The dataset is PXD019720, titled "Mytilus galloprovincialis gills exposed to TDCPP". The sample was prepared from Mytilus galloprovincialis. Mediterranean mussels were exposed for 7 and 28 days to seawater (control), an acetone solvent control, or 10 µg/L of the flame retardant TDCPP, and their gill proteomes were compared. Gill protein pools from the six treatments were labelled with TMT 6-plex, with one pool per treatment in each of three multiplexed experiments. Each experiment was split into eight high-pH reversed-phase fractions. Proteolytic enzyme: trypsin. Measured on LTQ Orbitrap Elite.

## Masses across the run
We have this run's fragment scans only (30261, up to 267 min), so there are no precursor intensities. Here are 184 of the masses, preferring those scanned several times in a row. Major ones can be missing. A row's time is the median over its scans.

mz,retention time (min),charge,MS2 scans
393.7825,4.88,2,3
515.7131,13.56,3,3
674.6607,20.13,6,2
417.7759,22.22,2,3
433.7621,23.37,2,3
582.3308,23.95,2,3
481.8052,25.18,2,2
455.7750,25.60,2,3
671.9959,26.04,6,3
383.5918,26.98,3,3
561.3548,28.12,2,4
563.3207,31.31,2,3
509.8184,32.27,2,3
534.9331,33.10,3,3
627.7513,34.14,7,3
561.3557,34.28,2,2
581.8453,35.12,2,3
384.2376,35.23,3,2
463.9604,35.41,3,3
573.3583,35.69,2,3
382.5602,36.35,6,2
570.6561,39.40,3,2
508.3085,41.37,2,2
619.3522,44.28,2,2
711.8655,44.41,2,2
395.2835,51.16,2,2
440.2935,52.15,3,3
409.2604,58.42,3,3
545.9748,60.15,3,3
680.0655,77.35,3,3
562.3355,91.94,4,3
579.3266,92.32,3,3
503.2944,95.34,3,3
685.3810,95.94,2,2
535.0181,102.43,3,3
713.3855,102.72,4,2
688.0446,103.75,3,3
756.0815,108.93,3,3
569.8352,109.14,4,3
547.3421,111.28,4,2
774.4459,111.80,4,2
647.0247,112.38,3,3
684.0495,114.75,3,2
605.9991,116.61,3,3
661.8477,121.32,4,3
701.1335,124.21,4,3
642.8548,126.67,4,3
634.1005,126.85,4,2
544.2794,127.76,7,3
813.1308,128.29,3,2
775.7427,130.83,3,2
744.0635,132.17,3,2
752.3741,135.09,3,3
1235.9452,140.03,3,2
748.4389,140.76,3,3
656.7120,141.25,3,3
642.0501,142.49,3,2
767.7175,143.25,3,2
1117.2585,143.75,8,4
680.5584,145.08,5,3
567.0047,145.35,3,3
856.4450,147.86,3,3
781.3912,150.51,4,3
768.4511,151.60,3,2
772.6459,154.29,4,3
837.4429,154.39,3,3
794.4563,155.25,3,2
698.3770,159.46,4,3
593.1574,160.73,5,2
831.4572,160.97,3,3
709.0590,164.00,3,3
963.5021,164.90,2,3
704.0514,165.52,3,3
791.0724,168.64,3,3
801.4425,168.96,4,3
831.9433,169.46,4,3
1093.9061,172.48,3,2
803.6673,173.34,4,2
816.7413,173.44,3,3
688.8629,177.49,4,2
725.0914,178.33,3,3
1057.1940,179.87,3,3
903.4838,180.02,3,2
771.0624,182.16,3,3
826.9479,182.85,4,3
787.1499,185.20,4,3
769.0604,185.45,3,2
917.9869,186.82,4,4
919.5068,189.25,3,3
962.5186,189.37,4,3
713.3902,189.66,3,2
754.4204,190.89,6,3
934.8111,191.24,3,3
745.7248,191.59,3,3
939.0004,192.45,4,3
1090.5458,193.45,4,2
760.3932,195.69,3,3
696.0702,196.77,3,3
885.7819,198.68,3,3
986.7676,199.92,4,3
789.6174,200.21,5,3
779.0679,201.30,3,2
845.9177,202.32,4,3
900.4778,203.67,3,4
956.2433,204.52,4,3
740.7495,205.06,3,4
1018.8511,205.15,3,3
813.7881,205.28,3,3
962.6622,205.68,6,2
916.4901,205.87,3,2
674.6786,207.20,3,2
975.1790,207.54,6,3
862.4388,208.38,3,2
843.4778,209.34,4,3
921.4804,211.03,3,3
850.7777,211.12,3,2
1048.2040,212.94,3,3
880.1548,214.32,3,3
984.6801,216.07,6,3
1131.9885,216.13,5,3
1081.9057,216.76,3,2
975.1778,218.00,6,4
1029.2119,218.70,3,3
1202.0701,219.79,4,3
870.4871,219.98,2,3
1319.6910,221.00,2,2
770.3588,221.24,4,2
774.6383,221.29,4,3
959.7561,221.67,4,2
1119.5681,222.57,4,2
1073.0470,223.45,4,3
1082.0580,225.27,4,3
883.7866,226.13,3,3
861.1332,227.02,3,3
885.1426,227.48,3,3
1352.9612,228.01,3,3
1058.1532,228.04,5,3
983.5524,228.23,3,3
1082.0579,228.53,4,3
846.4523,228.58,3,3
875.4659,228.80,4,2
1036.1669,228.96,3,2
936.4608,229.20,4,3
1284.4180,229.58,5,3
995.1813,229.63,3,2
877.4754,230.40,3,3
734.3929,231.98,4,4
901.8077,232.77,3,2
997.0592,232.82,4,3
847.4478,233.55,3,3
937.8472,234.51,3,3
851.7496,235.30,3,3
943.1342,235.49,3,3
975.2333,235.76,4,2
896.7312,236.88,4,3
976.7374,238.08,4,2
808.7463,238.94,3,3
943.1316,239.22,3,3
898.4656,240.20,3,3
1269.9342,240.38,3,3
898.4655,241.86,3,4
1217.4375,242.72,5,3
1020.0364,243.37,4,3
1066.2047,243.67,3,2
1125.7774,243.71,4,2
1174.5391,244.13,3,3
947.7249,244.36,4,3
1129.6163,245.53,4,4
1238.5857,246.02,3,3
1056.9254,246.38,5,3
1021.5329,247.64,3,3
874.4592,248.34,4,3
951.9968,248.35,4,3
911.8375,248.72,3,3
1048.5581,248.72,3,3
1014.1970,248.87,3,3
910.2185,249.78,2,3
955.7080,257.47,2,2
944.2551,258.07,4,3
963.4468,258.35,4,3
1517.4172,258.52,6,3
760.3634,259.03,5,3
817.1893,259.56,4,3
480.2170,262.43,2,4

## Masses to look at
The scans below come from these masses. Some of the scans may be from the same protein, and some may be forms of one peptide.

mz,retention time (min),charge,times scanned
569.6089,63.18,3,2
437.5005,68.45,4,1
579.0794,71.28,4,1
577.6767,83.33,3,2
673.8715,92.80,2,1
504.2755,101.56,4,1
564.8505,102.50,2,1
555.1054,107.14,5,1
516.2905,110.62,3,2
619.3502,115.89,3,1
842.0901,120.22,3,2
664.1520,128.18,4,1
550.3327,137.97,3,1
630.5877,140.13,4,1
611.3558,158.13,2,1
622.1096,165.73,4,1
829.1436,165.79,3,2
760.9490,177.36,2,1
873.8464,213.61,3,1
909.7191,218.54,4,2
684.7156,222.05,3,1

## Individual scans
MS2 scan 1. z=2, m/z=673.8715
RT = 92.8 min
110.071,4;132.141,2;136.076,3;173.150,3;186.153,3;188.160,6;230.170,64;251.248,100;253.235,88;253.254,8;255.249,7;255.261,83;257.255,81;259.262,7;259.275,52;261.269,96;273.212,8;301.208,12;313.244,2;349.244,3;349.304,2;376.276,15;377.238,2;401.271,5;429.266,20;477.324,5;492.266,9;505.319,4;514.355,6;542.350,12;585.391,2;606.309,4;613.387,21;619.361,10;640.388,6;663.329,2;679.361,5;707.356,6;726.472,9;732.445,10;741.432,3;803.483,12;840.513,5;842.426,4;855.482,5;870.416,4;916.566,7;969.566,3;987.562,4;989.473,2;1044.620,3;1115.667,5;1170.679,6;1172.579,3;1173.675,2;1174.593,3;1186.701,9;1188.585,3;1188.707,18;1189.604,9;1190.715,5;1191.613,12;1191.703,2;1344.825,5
Fragment annotation:
  376.276 y1
  477.324 y2
  640.388 y3
  741.432 y4
  855.482 y5
  377.238 b1
  492.266 b2
  606.309 b3
  707.356 b4
  870.416 b5
  349.244 a1
  679.361 a4
  842.426 a5
  136.076 Y immonium
  230.170 intact tag
First choice: [TMT6plex]-FDNTYTK[TMT6plex] (0.90)
From: Uncharacterized protein (MGAL_10B030467, A0A8B6CKW7)

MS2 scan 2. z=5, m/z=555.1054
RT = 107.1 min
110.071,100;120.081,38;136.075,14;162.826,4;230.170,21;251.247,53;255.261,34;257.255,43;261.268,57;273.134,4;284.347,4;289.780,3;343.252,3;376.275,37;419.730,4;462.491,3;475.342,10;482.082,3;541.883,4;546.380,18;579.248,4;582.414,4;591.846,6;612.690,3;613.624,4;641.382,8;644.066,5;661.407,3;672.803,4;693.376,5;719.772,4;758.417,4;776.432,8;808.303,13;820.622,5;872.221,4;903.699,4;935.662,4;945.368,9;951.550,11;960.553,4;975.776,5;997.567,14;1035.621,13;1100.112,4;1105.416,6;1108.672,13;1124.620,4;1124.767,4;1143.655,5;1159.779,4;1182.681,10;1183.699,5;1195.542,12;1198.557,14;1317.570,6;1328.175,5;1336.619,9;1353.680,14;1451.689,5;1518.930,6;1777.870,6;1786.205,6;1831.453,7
Fragment annotation:
  376.275 y1
  475.342 y2
  546.380 y3
  661.407 y4
  776.432 y5
  1353.680 y9
  343.252 b1
  1035.621 b5
  1182.681 b6
  591.846 b6++
  641.382 b7++
  758.417 y5-H2O
  693.376 K[TMT6plex]DYG internal
  110.071 H immonium
  120.081 F immonium
  136.075 Y immonium
  230.170 intact tag
First choice: [TMT6plex]-IK[TMT6plex]DYGFVHYEERDDAVK[TMT6plex] (0.99)
From: Heterogeneous nuclear ribonucleoprotein R (MGAL_10B033442, A0A8B6EPK5)

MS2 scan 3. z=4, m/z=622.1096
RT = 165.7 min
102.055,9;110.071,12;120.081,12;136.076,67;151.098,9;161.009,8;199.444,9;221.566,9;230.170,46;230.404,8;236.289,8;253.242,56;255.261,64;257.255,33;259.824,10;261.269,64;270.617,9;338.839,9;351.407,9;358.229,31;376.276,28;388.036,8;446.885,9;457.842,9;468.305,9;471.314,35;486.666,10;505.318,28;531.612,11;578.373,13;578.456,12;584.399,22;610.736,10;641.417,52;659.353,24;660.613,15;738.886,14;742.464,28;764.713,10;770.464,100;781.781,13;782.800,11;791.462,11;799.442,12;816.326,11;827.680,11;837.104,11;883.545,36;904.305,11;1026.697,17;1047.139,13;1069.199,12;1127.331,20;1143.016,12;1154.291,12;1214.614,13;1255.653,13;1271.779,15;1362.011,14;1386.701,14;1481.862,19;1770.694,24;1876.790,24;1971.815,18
Fragment annotation:
  376.276 y1
  505.318 y2
  358.229 b1
  471.314 b2
  584.399 b3
  641.417 b4
  770.464 b5
  883.545 b6
  742.464 a5
  659.353 GDK[TMT6plex]E internal
  102.055 E immonium
  136.076 Y immonium
  230.170 intact tag
First choice: [TMT6plex]-QLLGELYGDK[TMT6plex]EYLEK[TMT6plex] (0.99)
From: Outer dynein arm-docking complex subunit 4 (MGAL_10B020476, A0A8B6DN15)

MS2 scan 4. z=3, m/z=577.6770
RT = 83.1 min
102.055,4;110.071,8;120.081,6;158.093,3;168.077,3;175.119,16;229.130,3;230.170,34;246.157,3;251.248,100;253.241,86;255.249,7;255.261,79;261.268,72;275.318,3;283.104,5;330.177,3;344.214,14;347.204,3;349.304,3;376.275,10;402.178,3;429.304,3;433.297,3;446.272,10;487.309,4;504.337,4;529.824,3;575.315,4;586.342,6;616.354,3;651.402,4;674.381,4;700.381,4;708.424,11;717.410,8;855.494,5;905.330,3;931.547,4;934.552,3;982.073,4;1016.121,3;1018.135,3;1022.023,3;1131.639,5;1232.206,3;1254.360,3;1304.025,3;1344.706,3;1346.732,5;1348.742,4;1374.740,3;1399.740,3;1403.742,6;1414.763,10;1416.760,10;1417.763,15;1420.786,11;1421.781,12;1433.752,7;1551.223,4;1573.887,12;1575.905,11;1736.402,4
Fragment annotation:
  175.119 y1
  246.157 y2
  347.204 y3
  446.272 y4
  575.315 y5
  674.381 y6
  344.214 b1
  586.342 b3
  700.381 b4
  158.093 y1-NH3
  229.130 y2-NH3
  330.177 y3-NH3
  429.304 a2
  102.055 E immonium
  230.170 intact tag
First choice: [TMT6plex]-NLENK[TMT6plex]VEVTAR (0.90)
From: Amine oxidase domain-containing protein (MGAL_10B084711, A0A8B6G0C0)

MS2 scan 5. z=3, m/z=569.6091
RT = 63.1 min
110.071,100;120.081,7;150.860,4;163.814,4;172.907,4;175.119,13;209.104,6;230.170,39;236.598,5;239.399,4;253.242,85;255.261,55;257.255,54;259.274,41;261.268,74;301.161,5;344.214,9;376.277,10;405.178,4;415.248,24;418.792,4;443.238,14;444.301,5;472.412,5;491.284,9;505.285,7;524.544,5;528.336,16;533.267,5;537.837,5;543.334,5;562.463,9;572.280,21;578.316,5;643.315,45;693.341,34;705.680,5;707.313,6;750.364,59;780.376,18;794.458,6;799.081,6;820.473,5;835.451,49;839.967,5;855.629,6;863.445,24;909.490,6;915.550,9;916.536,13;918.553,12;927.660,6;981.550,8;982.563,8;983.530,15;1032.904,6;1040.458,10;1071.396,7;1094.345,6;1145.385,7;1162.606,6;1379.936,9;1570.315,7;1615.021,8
Fragment annotation:
  175.119 y1
  707.313 y7
  344.214 b2
  491.284 b3
  578.316 b4
  693.341 b5
  750.364 b6
  863.445 b7
  443.238 y5-CH4SO
  572.280 y6-CH4SO
  643.315 y7-CH4SO
  780.376 y8-CH4SO
  835.451 a7
  110.071 H immonium
  120.081 F immonium
  230.170 intact tag
First choice: [TMT6plex]-GGFSDGLHAEGGAM[Oxidation]R (0.99)
From: Amine oxidase domain-containing protein (MGAL_10B084711, A0A8B6G0C0)

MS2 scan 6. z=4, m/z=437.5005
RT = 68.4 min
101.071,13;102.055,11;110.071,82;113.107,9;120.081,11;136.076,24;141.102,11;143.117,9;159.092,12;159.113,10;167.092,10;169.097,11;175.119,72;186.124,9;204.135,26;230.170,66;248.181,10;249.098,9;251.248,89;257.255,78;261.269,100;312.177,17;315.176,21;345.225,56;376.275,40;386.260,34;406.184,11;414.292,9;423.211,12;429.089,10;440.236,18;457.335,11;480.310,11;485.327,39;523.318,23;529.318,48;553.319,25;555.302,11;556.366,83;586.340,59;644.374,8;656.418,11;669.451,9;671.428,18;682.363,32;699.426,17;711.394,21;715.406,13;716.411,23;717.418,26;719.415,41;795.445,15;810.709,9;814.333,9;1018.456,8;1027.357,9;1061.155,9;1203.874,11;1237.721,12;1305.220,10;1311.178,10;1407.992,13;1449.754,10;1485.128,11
Fragment annotation:
  175.119 y1
  312.177 y2
  440.236 y3
  553.319 y4
  682.363 y5
  795.445 y6
  386.260 b2
  523.318 b3
  711.394 b5
  423.211 y3-NH3
  101.071 Q immonium
  102.055 E immonium
  110.071 H immonium
  230.170 intact tag
First choice: [TMT6plex]-VGHSTQILELQHR (0.99)
From: Amine oxidase domain-containing protein (MGAL_10B084711, A0A8B6G0C0)

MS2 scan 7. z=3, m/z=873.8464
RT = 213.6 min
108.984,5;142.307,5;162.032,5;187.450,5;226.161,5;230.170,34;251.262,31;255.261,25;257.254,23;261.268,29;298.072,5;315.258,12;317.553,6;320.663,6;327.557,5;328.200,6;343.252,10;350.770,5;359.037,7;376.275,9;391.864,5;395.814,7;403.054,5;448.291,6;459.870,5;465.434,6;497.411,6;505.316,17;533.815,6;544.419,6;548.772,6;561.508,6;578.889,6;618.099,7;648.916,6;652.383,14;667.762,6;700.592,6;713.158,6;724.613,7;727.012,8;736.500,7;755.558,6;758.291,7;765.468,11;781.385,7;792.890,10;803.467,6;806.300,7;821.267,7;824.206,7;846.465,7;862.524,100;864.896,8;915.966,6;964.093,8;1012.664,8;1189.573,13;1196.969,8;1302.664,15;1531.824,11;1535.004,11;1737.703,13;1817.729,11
Fragment annotation:
  376.275 y1
  505.316 y2
  652.383 y3
  765.468 y4
  862.524 y5
  343.252 b1
  1531.824 b9
  315.258 a1
  230.170 intact tag
First choice: [TMT6plex]-IPK[TMT6plex]DVFEDELIPLFEK[TMT6plex] (0.90)
From: Heterogeneous nuclear ribonucleoprotein R (MGAL_10B033442, A0A8B6EPK5)

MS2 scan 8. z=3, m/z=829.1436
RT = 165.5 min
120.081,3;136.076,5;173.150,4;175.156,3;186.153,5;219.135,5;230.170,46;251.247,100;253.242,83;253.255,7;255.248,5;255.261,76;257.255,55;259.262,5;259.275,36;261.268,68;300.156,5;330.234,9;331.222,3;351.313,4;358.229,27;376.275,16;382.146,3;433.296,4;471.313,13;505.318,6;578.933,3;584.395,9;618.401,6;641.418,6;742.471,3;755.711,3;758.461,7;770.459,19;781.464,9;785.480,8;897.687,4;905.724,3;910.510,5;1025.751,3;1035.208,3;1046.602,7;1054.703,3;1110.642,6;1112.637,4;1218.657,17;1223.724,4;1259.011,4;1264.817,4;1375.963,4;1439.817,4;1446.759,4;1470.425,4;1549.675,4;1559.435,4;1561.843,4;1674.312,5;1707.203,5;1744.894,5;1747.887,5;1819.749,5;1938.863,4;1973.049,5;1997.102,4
The same neutral mass as scan 3, at another charge and at about the same time. Shared peaks include that scan's b1, b2, b3, b4, b5, y1 and y2.
Fragment annotation:
  376.275 y1
  505.318 y2
  618.401 y3
  781.464 y4
  910.510 y5
  1439.817 y8
  358.229 b1
  471.313 b2
  584.395 b3
  641.418 b4
  770.459 b5
  1046.602 b7
  1218.657 b9
  1997.102 y13-H2O
  330.234 a1
  742.471 a5
  300.156 LGE internal
  136.076 Y immonium
  230.170 intact tag
First choice: [TMT6plex]-QLLGELYGDK[TMT6plex]EYLEK[TMT6plex] (0.99)
From: Outer dynein arm-docking complex subunit 4 (MGAL_10B020476, A0A8B6DN15)

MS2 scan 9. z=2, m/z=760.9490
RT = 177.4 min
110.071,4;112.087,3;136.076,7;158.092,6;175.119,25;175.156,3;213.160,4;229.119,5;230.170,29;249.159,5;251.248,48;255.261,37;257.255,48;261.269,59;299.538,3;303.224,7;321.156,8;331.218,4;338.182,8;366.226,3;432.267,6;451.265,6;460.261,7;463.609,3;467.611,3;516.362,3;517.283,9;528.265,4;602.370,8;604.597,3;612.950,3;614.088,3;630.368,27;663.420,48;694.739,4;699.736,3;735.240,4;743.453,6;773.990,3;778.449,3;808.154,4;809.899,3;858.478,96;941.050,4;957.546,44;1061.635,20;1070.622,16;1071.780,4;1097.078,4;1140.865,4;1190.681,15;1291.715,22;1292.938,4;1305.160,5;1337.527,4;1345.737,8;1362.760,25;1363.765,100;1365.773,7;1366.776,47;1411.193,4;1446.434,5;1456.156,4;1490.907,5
Fragment annotation:
  175.119 y1
  338.182 y2
  451.265 y3
  663.420 y5
  778.449 y6
  1061.635 y9
  1190.681 y10
  331.218 b1
  460.261 b2
  517.283 b3
  630.368 b4
  743.453 b5
  858.478 b6
  957.546 b7
  1070.622 b8
  158.092 y1-NH3
  321.156 y2-NH3
  303.224 a1
  432.267 a2
  602.370 a4
  112.087 R-NH3 immonium
  136.076 Y immonium
  230.170 intact tag
First choice: [TMT6plex]-TEGLIDVIIYR (0.99)
From: Heterogeneous nuclear ribonucleoprotein R (MGAL_10B033442, A0A8B6EPK5)

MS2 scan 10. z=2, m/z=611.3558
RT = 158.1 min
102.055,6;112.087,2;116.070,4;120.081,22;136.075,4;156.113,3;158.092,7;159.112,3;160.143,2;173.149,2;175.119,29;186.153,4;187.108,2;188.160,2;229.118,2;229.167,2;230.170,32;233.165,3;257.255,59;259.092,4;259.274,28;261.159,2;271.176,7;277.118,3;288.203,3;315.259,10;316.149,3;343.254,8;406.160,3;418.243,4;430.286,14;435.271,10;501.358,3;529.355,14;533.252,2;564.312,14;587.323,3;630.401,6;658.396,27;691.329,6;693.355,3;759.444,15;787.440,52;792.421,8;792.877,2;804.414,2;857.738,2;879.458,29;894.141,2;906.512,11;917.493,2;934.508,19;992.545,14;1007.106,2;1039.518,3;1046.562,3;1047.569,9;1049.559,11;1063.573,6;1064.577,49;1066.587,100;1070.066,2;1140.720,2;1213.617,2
Fragment annotation:
  175.119 y1
  288.203 y2
  435.271 y3
  564.312 y4
  693.355 y5
  792.421 y6
  879.458 y7
  343.254 b1
  430.286 b2
  529.355 b3
  658.396 b4
  787.440 b5
  934.508 b6
  158.092 y1-NH3
  271.176 y2-NH3
  418.243 y3-NH3
  315.259 a1
  501.358 a3
  630.401 a4
  759.444 a5
  906.512 a6
  316.149 SVE internal
  406.160 EEF internal
  102.055 E immonium
  112.087 R-NH3 immonium
  120.081 F immonium
  230.170 intact tag
First choice: [TMT6plex]-LSVEEFLR (0.99)
From: a variant or close relative of Amine oxidase domain-containing protein (MGAL_10B084711, A0A8B6G0C0)

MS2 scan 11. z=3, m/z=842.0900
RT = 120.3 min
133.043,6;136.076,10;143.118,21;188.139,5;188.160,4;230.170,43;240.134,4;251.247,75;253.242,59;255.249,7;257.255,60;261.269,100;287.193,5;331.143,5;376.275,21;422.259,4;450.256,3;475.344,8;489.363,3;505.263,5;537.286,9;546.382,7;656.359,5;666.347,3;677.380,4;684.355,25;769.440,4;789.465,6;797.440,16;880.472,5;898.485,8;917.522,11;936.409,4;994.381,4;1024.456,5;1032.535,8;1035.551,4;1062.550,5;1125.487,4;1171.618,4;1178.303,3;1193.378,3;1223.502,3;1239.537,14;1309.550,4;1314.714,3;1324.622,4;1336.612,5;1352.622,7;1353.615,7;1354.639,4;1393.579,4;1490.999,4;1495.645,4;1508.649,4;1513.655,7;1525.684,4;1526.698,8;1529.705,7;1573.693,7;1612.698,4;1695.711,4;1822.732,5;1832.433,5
Fragment annotation:
  376.275 y1
  475.344 y2
  546.382 y3
  789.465 y5
  917.522 y7
  287.193 b1
  450.256 b2
  537.286 b3
  684.355 b4
  797.440 b5
  898.485 b6
  1336.612 b9
  1171.618 y9-NH3
  666.347 b4-H2O
  880.472 b6-H2O
  422.259 a2
  656.359 a4
  769.440 a5
  133.043 C(cam) immonium
  136.076 Y immonium
  230.170 intact tag
First choice: [TMT6plex]-GYSFITYC[Carbamidomethyl]DRDGANEAVK[TMT6plex] (0.99)
From: Heterogeneous nuclear ribonucleoprotein R (MGAL_10B033442, A0A8B6EPK5)

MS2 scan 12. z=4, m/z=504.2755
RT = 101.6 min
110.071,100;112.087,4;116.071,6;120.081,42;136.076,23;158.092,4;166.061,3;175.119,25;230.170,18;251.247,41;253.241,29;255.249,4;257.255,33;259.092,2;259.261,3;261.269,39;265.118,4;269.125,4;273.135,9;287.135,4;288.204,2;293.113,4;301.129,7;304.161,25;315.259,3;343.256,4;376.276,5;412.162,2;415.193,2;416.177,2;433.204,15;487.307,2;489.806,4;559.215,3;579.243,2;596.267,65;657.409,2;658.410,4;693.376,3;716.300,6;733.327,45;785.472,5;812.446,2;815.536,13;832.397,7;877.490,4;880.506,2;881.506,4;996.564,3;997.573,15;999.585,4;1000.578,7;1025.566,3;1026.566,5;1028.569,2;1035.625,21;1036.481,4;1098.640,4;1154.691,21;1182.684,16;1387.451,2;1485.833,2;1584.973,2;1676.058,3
Against scan 2, the neutral mass is about 757.42 Da lighter. Shared peaks include scan 2's b1, b5 and b6. Shifted by that mass: scan 2's y9 to 596.267 (y4 here).
Fragment annotation:
  175.119 y1
  304.161 y2
  433.204 y3
  596.267 y4
  733.327 y5
  832.397 y6
  1036.481 y8
  343.256 b1
  815.536 b3
  489.806 b4++
  1035.625 b5
  1182.684 b6
  158.092 y1-NH3
  287.135 y2-NH3
  415.193 y3-H2O
  416.177 y3-NH3
  579.243 y4-NH3
  716.300 y5-NH3
  315.259 a1
  1154.691 a6
  259.092 EE internal
  265.118 YE-CO internal
  273.135 HY-CO internal
  293.113 YE internal
  301.129 HY internal
  559.215 HYEE internal
  693.376 K[TMT6plex]DYG internal
  110.071 H immonium
  112.087 R-NH3 immonium
  120.081 F immonium
  136.076 Y immonium
  230.170 intact tag
First choice: [TMT6plex]-IK[TMT6plex]DYGFVHYEER (0.99)
From: Heterogeneous nuclear ribonucleoprotein R (MGAL_10B033442, A0A8B6EPK5)

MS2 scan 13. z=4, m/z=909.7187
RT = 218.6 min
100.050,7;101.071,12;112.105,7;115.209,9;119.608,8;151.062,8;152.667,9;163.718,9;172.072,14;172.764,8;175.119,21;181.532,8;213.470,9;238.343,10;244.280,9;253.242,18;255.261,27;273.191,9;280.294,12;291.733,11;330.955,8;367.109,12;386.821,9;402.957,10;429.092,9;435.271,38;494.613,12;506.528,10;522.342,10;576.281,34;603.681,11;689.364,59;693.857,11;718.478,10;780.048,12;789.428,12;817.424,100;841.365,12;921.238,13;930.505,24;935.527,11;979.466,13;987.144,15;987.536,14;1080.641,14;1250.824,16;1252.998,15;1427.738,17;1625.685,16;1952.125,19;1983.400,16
Fragment annotation:
  175.119 y1
  435.271 y3
  576.281 b2
  689.364 b3
  817.424 b4
  930.505 b5
  987.536 b6
  789.428 a4
  101.071 Q immonium
First choice: [TMT6plex]-C[Carbamidomethyl]WLQLGNAENALTDAEEALREDK[TMT6plex]DFIR (0.90)
From: Outer dynein arm-docking complex subunit 4 (MGAL_10B020476, A0A8B6DN15)

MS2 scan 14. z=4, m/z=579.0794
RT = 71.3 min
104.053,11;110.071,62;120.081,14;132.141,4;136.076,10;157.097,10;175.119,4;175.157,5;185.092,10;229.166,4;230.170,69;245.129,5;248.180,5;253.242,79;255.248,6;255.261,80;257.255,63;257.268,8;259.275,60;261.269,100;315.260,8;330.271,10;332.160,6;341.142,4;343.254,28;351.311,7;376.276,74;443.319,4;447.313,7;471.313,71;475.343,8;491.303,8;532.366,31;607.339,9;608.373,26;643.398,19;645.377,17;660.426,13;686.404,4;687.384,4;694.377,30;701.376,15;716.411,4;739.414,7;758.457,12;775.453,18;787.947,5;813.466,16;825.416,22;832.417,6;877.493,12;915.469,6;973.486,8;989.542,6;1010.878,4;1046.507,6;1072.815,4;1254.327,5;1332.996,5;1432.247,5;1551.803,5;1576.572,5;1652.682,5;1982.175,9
Fragment annotation:
  376.276 y1
  475.343 y2
  532.366 y3
  660.426 y4
  775.453 y5
  989.542 y7
  787.947 y10++
  343.254 b1
  471.313 b2
  608.373 b3
  739.414 b4
  643.398 y4-NH3
  315.260 a1
  443.319 a2
  686.404 NK[TMT6plex]DV internal
  687.384 K[TMT6plex]DVD internal
  701.376 NNK[TMT6plex]D internal
  104.053 M immonium
  110.071 H immonium
  230.170 intact tag
First choice: [TMT6plex]-IQHMNNK[TMT6plex]DVDQGVK[TMT6plex] (0.99)
From: 3'(2'),5'-bisphosphate nucleotidase 1 (MGAL_10B044150, A0A8B6HIA5)

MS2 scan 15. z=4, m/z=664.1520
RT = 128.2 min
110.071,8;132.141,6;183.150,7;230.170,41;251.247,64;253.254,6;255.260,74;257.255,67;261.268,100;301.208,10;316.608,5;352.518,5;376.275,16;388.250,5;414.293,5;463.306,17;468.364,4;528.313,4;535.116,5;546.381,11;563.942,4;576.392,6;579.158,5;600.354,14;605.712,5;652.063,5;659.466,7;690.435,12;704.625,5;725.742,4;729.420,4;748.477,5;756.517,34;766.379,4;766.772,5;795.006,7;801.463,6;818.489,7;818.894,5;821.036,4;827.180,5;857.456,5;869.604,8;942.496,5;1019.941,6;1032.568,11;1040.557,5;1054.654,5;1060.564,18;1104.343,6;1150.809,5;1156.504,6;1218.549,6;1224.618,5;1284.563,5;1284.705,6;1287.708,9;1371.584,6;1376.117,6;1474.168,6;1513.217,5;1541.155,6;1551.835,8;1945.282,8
Fragment annotation:
  376.275 y1
  546.381 y3
  659.466 y4
  756.517 y5
  869.604 y6
  301.208 b1
  414.293 b2
  600.354 b4
  857.456 b6
  230.170 intact tag
First choice: [TMT6plex]-AIADQEIK[TMT6plex]DGERLPLAVK[TMT6plex] (0.90)
From: Beta'-coat protein (MGAL_10B047961, A0A8B6CNW7)

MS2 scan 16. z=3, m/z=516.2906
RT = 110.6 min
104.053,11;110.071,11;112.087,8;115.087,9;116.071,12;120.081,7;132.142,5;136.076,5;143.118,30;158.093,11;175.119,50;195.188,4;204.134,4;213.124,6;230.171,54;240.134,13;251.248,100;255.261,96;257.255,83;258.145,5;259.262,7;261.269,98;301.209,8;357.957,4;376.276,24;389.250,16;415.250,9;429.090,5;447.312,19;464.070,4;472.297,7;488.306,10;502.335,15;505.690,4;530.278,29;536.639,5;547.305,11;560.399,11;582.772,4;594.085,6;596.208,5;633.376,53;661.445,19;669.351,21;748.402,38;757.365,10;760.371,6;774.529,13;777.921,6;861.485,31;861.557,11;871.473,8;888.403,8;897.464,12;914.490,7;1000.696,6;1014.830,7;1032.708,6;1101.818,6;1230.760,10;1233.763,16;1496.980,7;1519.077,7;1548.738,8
Fragment annotation:
  175.119 y1
  389.250 y3
  502.335 y4
  633.376 y5
  748.402 y6
  861.485 y7
  301.209 b1
  415.250 b2
  530.278 b3
  914.490 b6
  158.093 y1-NH3
  669.351 b4-NH3
  897.464 b6-NH3
  104.053 M immonium
  112.087 R-NH3 immonium
  230.171 intact tag
First choice: [TMT6plex]-ANDRLDMLLTR (0.99)
From: Cohesin complex subunit SA-1/2 (MGAL_10B055876, A0A8B6F8G9)

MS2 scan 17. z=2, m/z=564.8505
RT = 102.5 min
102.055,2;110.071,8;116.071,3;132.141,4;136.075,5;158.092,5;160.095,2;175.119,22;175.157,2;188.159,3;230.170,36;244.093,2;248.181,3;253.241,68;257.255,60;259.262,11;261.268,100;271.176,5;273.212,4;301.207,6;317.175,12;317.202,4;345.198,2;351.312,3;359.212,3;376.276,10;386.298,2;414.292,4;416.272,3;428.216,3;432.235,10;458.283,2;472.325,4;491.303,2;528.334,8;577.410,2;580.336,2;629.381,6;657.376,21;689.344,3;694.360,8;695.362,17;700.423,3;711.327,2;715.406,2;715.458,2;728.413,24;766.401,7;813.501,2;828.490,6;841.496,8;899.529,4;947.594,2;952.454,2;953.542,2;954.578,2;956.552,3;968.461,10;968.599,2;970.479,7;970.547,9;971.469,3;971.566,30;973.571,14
Fragment annotation:
  175.119 y1
  472.325 y4
  715.406 y6
  828.490 y7
  301.207 b1
  414.292 b2
  528.334 b3
  657.376 b4
  728.413 b5
  841.496 b6
  954.578 b7
  158.092 y1-NH3
  271.176 y2-NH3
  273.212 a1
  386.298 a2
  629.381 a4
  700.423 a5
  813.501 a6
  102.055 E immonium
  230.170 intact tag
First choice: [TMT6plex]-ALNEAILR (0.99)
From: Uncharacterized protein (MGAL_10B010714, A0A8B6CA98)

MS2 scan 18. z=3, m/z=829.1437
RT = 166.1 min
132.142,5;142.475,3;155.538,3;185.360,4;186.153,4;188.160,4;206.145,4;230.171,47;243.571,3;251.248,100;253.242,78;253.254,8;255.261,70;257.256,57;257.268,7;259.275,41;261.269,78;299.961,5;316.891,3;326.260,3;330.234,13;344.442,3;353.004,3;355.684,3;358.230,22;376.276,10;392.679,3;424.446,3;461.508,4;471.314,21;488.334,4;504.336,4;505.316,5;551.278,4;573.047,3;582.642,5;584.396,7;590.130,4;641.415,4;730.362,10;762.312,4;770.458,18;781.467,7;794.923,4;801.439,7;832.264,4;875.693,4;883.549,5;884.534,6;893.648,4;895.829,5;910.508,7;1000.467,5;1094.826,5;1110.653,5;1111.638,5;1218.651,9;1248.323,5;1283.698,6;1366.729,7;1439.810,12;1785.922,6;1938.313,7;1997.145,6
Same neutral mass as scan 3, in a different charge state and at about the same time. The peaks in common include that scan's b1, b2, b3, b4, b5, b6, y1 and y2.
Fragment annotation:
  376.276 y1
  505.316 y2
  781.467 y4
  910.508 y5
  1439.810 y8
  358.230 b1
  471.314 b2
  584.396 b3
  641.415 b4
  770.458 b5
  883.549 b6
  1218.651 b9
  330.234 a1
  230.171 intact tag
First choice: [TMT6plex]-QLLGELYGDK[TMT6plex]EYLEK[TMT6plex] (0.99)
From: Outer dynein arm-docking complex subunit 4 (MGAL_10B020476, A0A8B6DN15)

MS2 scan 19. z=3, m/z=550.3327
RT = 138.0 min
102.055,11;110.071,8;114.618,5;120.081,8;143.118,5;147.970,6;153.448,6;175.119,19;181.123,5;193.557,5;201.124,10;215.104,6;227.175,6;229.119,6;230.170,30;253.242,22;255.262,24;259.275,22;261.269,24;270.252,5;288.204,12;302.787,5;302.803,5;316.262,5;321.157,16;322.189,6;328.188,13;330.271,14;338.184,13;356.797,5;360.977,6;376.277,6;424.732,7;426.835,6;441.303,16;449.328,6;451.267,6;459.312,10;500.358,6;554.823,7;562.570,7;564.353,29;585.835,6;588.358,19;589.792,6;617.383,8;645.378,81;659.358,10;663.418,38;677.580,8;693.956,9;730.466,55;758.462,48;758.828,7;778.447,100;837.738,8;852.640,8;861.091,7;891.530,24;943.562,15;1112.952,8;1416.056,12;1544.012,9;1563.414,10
Compared with scan 9, the neutral mass is about 128.09 Da heavier. Shared peaks include scan 9's y1, y2, y3, y5 and y6. Moved by the same mass: that scan's b1 to 459.312 (b2 here), b2 to 588.358 (b3 here), b3 to 645.378 (b4 here), b4 to 758.462 (b5 here).
Fragment annotation:
  175.119 y1
  338.184 y2
  451.267 y3
  564.353 y4
  663.418 y5
  778.447 y6
  891.530 y7
  459.312 b2
  588.358 b3
  645.378 b4
  758.462 b5
  321.157 y2-NH3
  441.303 b2-H2O
  330.271 a1
  617.383 a4
  730.466 a5
  201.124 ID-CO internal
  215.104 DV internal
  227.175 LI internal
  229.119 ID internal
  328.188 IDV internal
  102.055 E immonium
  230.170 intact tag
First choice: K[TMT6plex]TEGLIDVIIYR (0.99)
From: Heterogeneous nuclear ribonucleoprotein R (MGAL_10B033442, A0A8B6EPK5)

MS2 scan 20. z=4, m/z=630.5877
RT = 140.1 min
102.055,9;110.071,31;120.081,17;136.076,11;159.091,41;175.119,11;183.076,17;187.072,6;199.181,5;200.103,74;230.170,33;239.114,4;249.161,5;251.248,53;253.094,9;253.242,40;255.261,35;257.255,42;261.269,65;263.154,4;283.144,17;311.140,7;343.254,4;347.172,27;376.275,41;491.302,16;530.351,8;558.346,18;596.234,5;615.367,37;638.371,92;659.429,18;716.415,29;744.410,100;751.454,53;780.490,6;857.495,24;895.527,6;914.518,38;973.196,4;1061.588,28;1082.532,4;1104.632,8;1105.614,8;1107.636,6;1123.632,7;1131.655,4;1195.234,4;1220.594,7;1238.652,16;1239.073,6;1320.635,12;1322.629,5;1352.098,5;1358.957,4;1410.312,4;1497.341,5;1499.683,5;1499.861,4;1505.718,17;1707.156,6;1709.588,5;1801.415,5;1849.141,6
Fragment annotation:
  175.119 y1
  780.490 y4
  895.527 y5
  1123.632 y7
  1238.652 y8
  558.346 b4
  615.367 b5
  744.410 b6
  857.495 b7
  1105.614 y7-H2O
  530.351 a4
  716.415 a6
  102.055 E immonium
  110.071 H immonium
  120.081 F immonium
  159.091 W immonium
  230.170 intact tag
First choice: [TMT6plex]-ASGLGEIWTHDVEDTK[TMT6plex]FR (0.99)
From: Uncharacterized protein (MGAL_10B030467, A0A8B6CKW7)

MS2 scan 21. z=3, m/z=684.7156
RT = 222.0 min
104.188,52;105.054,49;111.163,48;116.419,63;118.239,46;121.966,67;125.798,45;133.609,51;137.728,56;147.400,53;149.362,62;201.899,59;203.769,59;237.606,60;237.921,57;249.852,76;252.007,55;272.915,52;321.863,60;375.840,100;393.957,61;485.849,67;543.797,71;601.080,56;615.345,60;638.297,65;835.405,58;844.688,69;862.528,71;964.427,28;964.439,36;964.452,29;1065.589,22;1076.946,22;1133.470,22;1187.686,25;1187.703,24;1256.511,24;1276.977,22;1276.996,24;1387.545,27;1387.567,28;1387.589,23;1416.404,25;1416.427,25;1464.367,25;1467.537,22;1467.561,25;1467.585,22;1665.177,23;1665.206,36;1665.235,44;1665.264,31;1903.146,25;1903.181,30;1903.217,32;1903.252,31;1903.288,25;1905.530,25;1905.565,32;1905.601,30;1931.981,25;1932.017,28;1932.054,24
Fragment annotation:
  862.528 y5
  835.405 b5
  964.452 b6
First choice: [TMT6plex]-DVFEDELIPLFEK[TMT6plex] (0.90)
From: Heterogeneous nuclear ribonucleoprotein R (MGAL_10B033442, A0A8B6EPK5)

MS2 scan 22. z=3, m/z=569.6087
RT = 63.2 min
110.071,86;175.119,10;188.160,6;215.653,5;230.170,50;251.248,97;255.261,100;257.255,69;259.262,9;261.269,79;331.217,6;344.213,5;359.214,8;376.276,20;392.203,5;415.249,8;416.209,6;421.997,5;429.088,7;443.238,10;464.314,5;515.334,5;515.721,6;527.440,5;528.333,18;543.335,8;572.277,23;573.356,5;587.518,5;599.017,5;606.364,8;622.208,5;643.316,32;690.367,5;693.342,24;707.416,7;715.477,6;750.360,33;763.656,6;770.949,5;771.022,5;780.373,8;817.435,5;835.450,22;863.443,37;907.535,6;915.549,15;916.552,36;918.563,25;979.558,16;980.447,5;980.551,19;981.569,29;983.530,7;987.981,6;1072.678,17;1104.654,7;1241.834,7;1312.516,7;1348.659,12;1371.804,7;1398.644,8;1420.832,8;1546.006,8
The same precursor as scan 5 and at about the same time. Recurring here: that scan's b2, b5, b6, b7 and y1.
Fragment annotation:
  175.119 y1
  344.213 b2
  693.342 b5
  750.360 b6
  863.443 b7
  443.238 y5-CH4SO
  572.277 y6-CH4SO
  643.316 y7-CH4SO
  780.373 y8-CH4SO
  835.450 a7
  110.071 H immonium
  230.170 intact tag
First choice: [TMT6plex]-GGFSDGLHAEGGAM[Oxidation]R (0.90)
From: Amine oxidase domain-containing protein (MGAL_10B084711, A0A8B6G0C0)

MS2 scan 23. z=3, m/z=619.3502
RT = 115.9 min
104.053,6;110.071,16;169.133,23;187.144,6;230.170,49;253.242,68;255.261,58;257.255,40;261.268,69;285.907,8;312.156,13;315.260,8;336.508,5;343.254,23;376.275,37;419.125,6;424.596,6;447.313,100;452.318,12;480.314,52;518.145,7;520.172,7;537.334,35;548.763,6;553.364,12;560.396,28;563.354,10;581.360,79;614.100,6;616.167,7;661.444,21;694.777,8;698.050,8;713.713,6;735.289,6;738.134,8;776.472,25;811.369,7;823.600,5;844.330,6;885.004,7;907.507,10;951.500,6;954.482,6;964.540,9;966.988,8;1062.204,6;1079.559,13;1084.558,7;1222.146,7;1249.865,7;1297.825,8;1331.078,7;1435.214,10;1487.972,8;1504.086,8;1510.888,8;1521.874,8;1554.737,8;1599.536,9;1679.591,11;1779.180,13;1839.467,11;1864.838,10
Fragment annotation:
  376.275 y1
  447.313 y2
  560.396 y3
  661.444 y4
  776.472 y5
  907.507 y6
  964.540 y7
  1079.559 y8
  343.254 b1
  480.314 b2
  581.360 b3
  563.354 b3-H2O
  315.260 a1
  452.318 a2
  553.364 a3
  312.156 PVD internal
  419.125 DGMD internal
  104.053 M immonium
  110.071 H immonium
  230.170 intact tag
First choice: [TMT6plex]-LHTPVDGMDTIAK[TMT6plex] (0.99)
From: Amine oxidase domain-containing protein (MGAL_10B084711, A0A8B6G0C0)

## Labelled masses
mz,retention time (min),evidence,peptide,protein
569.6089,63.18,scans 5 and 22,[TMT6plex]-GGFSDGLHAEGGAM[Oxidation]R,Amine oxidase domain-containing protein (A0A8B6G0C0)
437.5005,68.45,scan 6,[TMT6plex]-VGHSTQILELQHR,Amine oxidase domain-containing protein (A0A8B6G0C0)
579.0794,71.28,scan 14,[TMT6plex]-IQHMNNK[TMT6plex]DVDQGVK[TMT6plex],"3'(2'),5'-bisphosphate nucleotidase 1 (A0A8B6HIA5)"
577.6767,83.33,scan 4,[TMT6plex]-NLENK[TMT6plex]VEVTAR,Amine oxidase domain-containing protein (A0A8B6G0C0)
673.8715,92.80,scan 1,[TMT6plex]-FDNTYTK[TMT6plex],Uncharacterized protein (A0A8B6CKW7)
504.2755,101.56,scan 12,[TMT6plex]-IK[TMT6plex]DYGFVHYEER,Heterogeneous nuclear ribonucleoprotein R (A0A8B6EPK5)
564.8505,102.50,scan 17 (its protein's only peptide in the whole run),[TMT6plex]-ALNEAILR,Uncharacterized protein (A0A8B6CA98) (rests on one peptide)
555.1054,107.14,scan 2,[TMT6plex]-IK[TMT6plex]DYGFVHYEERDDAVK[TMT6plex],Heterogeneous nuclear ribonucleoprotein R (A0A8B6EPK5)
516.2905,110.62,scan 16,[TMT6plex]-ANDRLDMLLTR,Cohesin complex subunit SA-1/2 (A0A8B6F8G9)
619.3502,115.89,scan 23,[TMT6plex]-LHTPVDGMDTIAK[TMT6plex],Amine oxidase domain-containing protein (A0A8B6G0C0)
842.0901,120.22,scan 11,[TMT6plex]-GYSFITYC[Carbamidomethyl]DRDGANEAVK[TMT6plex],Heterogeneous nuclear ribonucleoprotein R (A0A8B6EPK5)
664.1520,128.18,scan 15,[TMT6plex]-AIADQEIK[TMT6plex]DGERLPLAVK[TMT6plex],Beta'-coat protein (A0A8B6CNW7)
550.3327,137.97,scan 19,K[TMT6plex]TEGLIDVIIYR,Heterogeneous nuclear ribonucleoprotein R (A0A8B6EPK5)
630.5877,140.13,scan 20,[TMT6plex]-ASGLGEIWTHDVEDTK[TMT6plex]FR,Uncharacterized protein (A0A8B6CKW7)
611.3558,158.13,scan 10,[TMT6plex]-LSVEEFLR,a variant or close relative of Amine oxidase domain-containing protein (A0A8B6G0C0)
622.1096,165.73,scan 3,[TMT6plex]-QLLGELYGDK[TMT6plex]EYLEK[TMT6plex],Outer dynein arm-docking complex subunit 4 (A0A8B6DN15)
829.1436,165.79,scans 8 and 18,[TMT6plex]-QLLGELYGDK[TMT6plex]EYLEK[TMT6plex],Outer dynein arm-docking complex subunit 4 (A0A8B6DN15)
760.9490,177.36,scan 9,[TMT6plex]-TEGLIDVIIYR,Heterogeneous nuclear ribonucleoprotein R (A0A8B6EPK5)
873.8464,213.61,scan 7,[TMT6plex]-IPK[TMT6plex]DVFEDELIPLFEK[TMT6plex],Heterogeneous nuclear ribonucleoprotein R (A0A8B6EPK5)
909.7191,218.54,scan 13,[TMT6plex]-C[Carbamidomethyl]WLQLGNAENALTDAEEALREDK[TMT6plex]DFIR,Outer dynein arm-docking complex subunit 4 (A0A8B6DN15)
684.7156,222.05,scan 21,[TMT6plex]-DVFEDELIPLFEK[TMT6plex],Heterogeneous nuclear ribonucleoprotein R (A0A8B6EPK5)

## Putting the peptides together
- Scans 1 and 20: 2 peptides of Uncharacterized protein (MGAL_10B030467, A0A8B6CKW7). These scans cover residues 19-36 and 63-69 of its 157 residues.
- Scans 2, 7, 9, 11, 12, 19 and 21: 7 peptides of Heterogeneous nuclear ribonucleoprotein R (MGAL_10B033442, A0A8B6EPK5). These scans cover residues 164-179, 199-216, 261-272 and 366-382 of its 605 residues.
- Scans 3, 8, 13 and 18: 2 peptides of Outer dynein arm-docking complex subunit 4 (MGAL_10B020476, A0A8B6DN15). These scans cover residues 62-88 and 202-216 of its 660 residues.
- Scans 4, 5, 6, 10, 22 and 23: 5 peptides of Amine oxidase domain-containing protein (MGAL_10B084711, A0A8B6G0C0) or of its close relatives.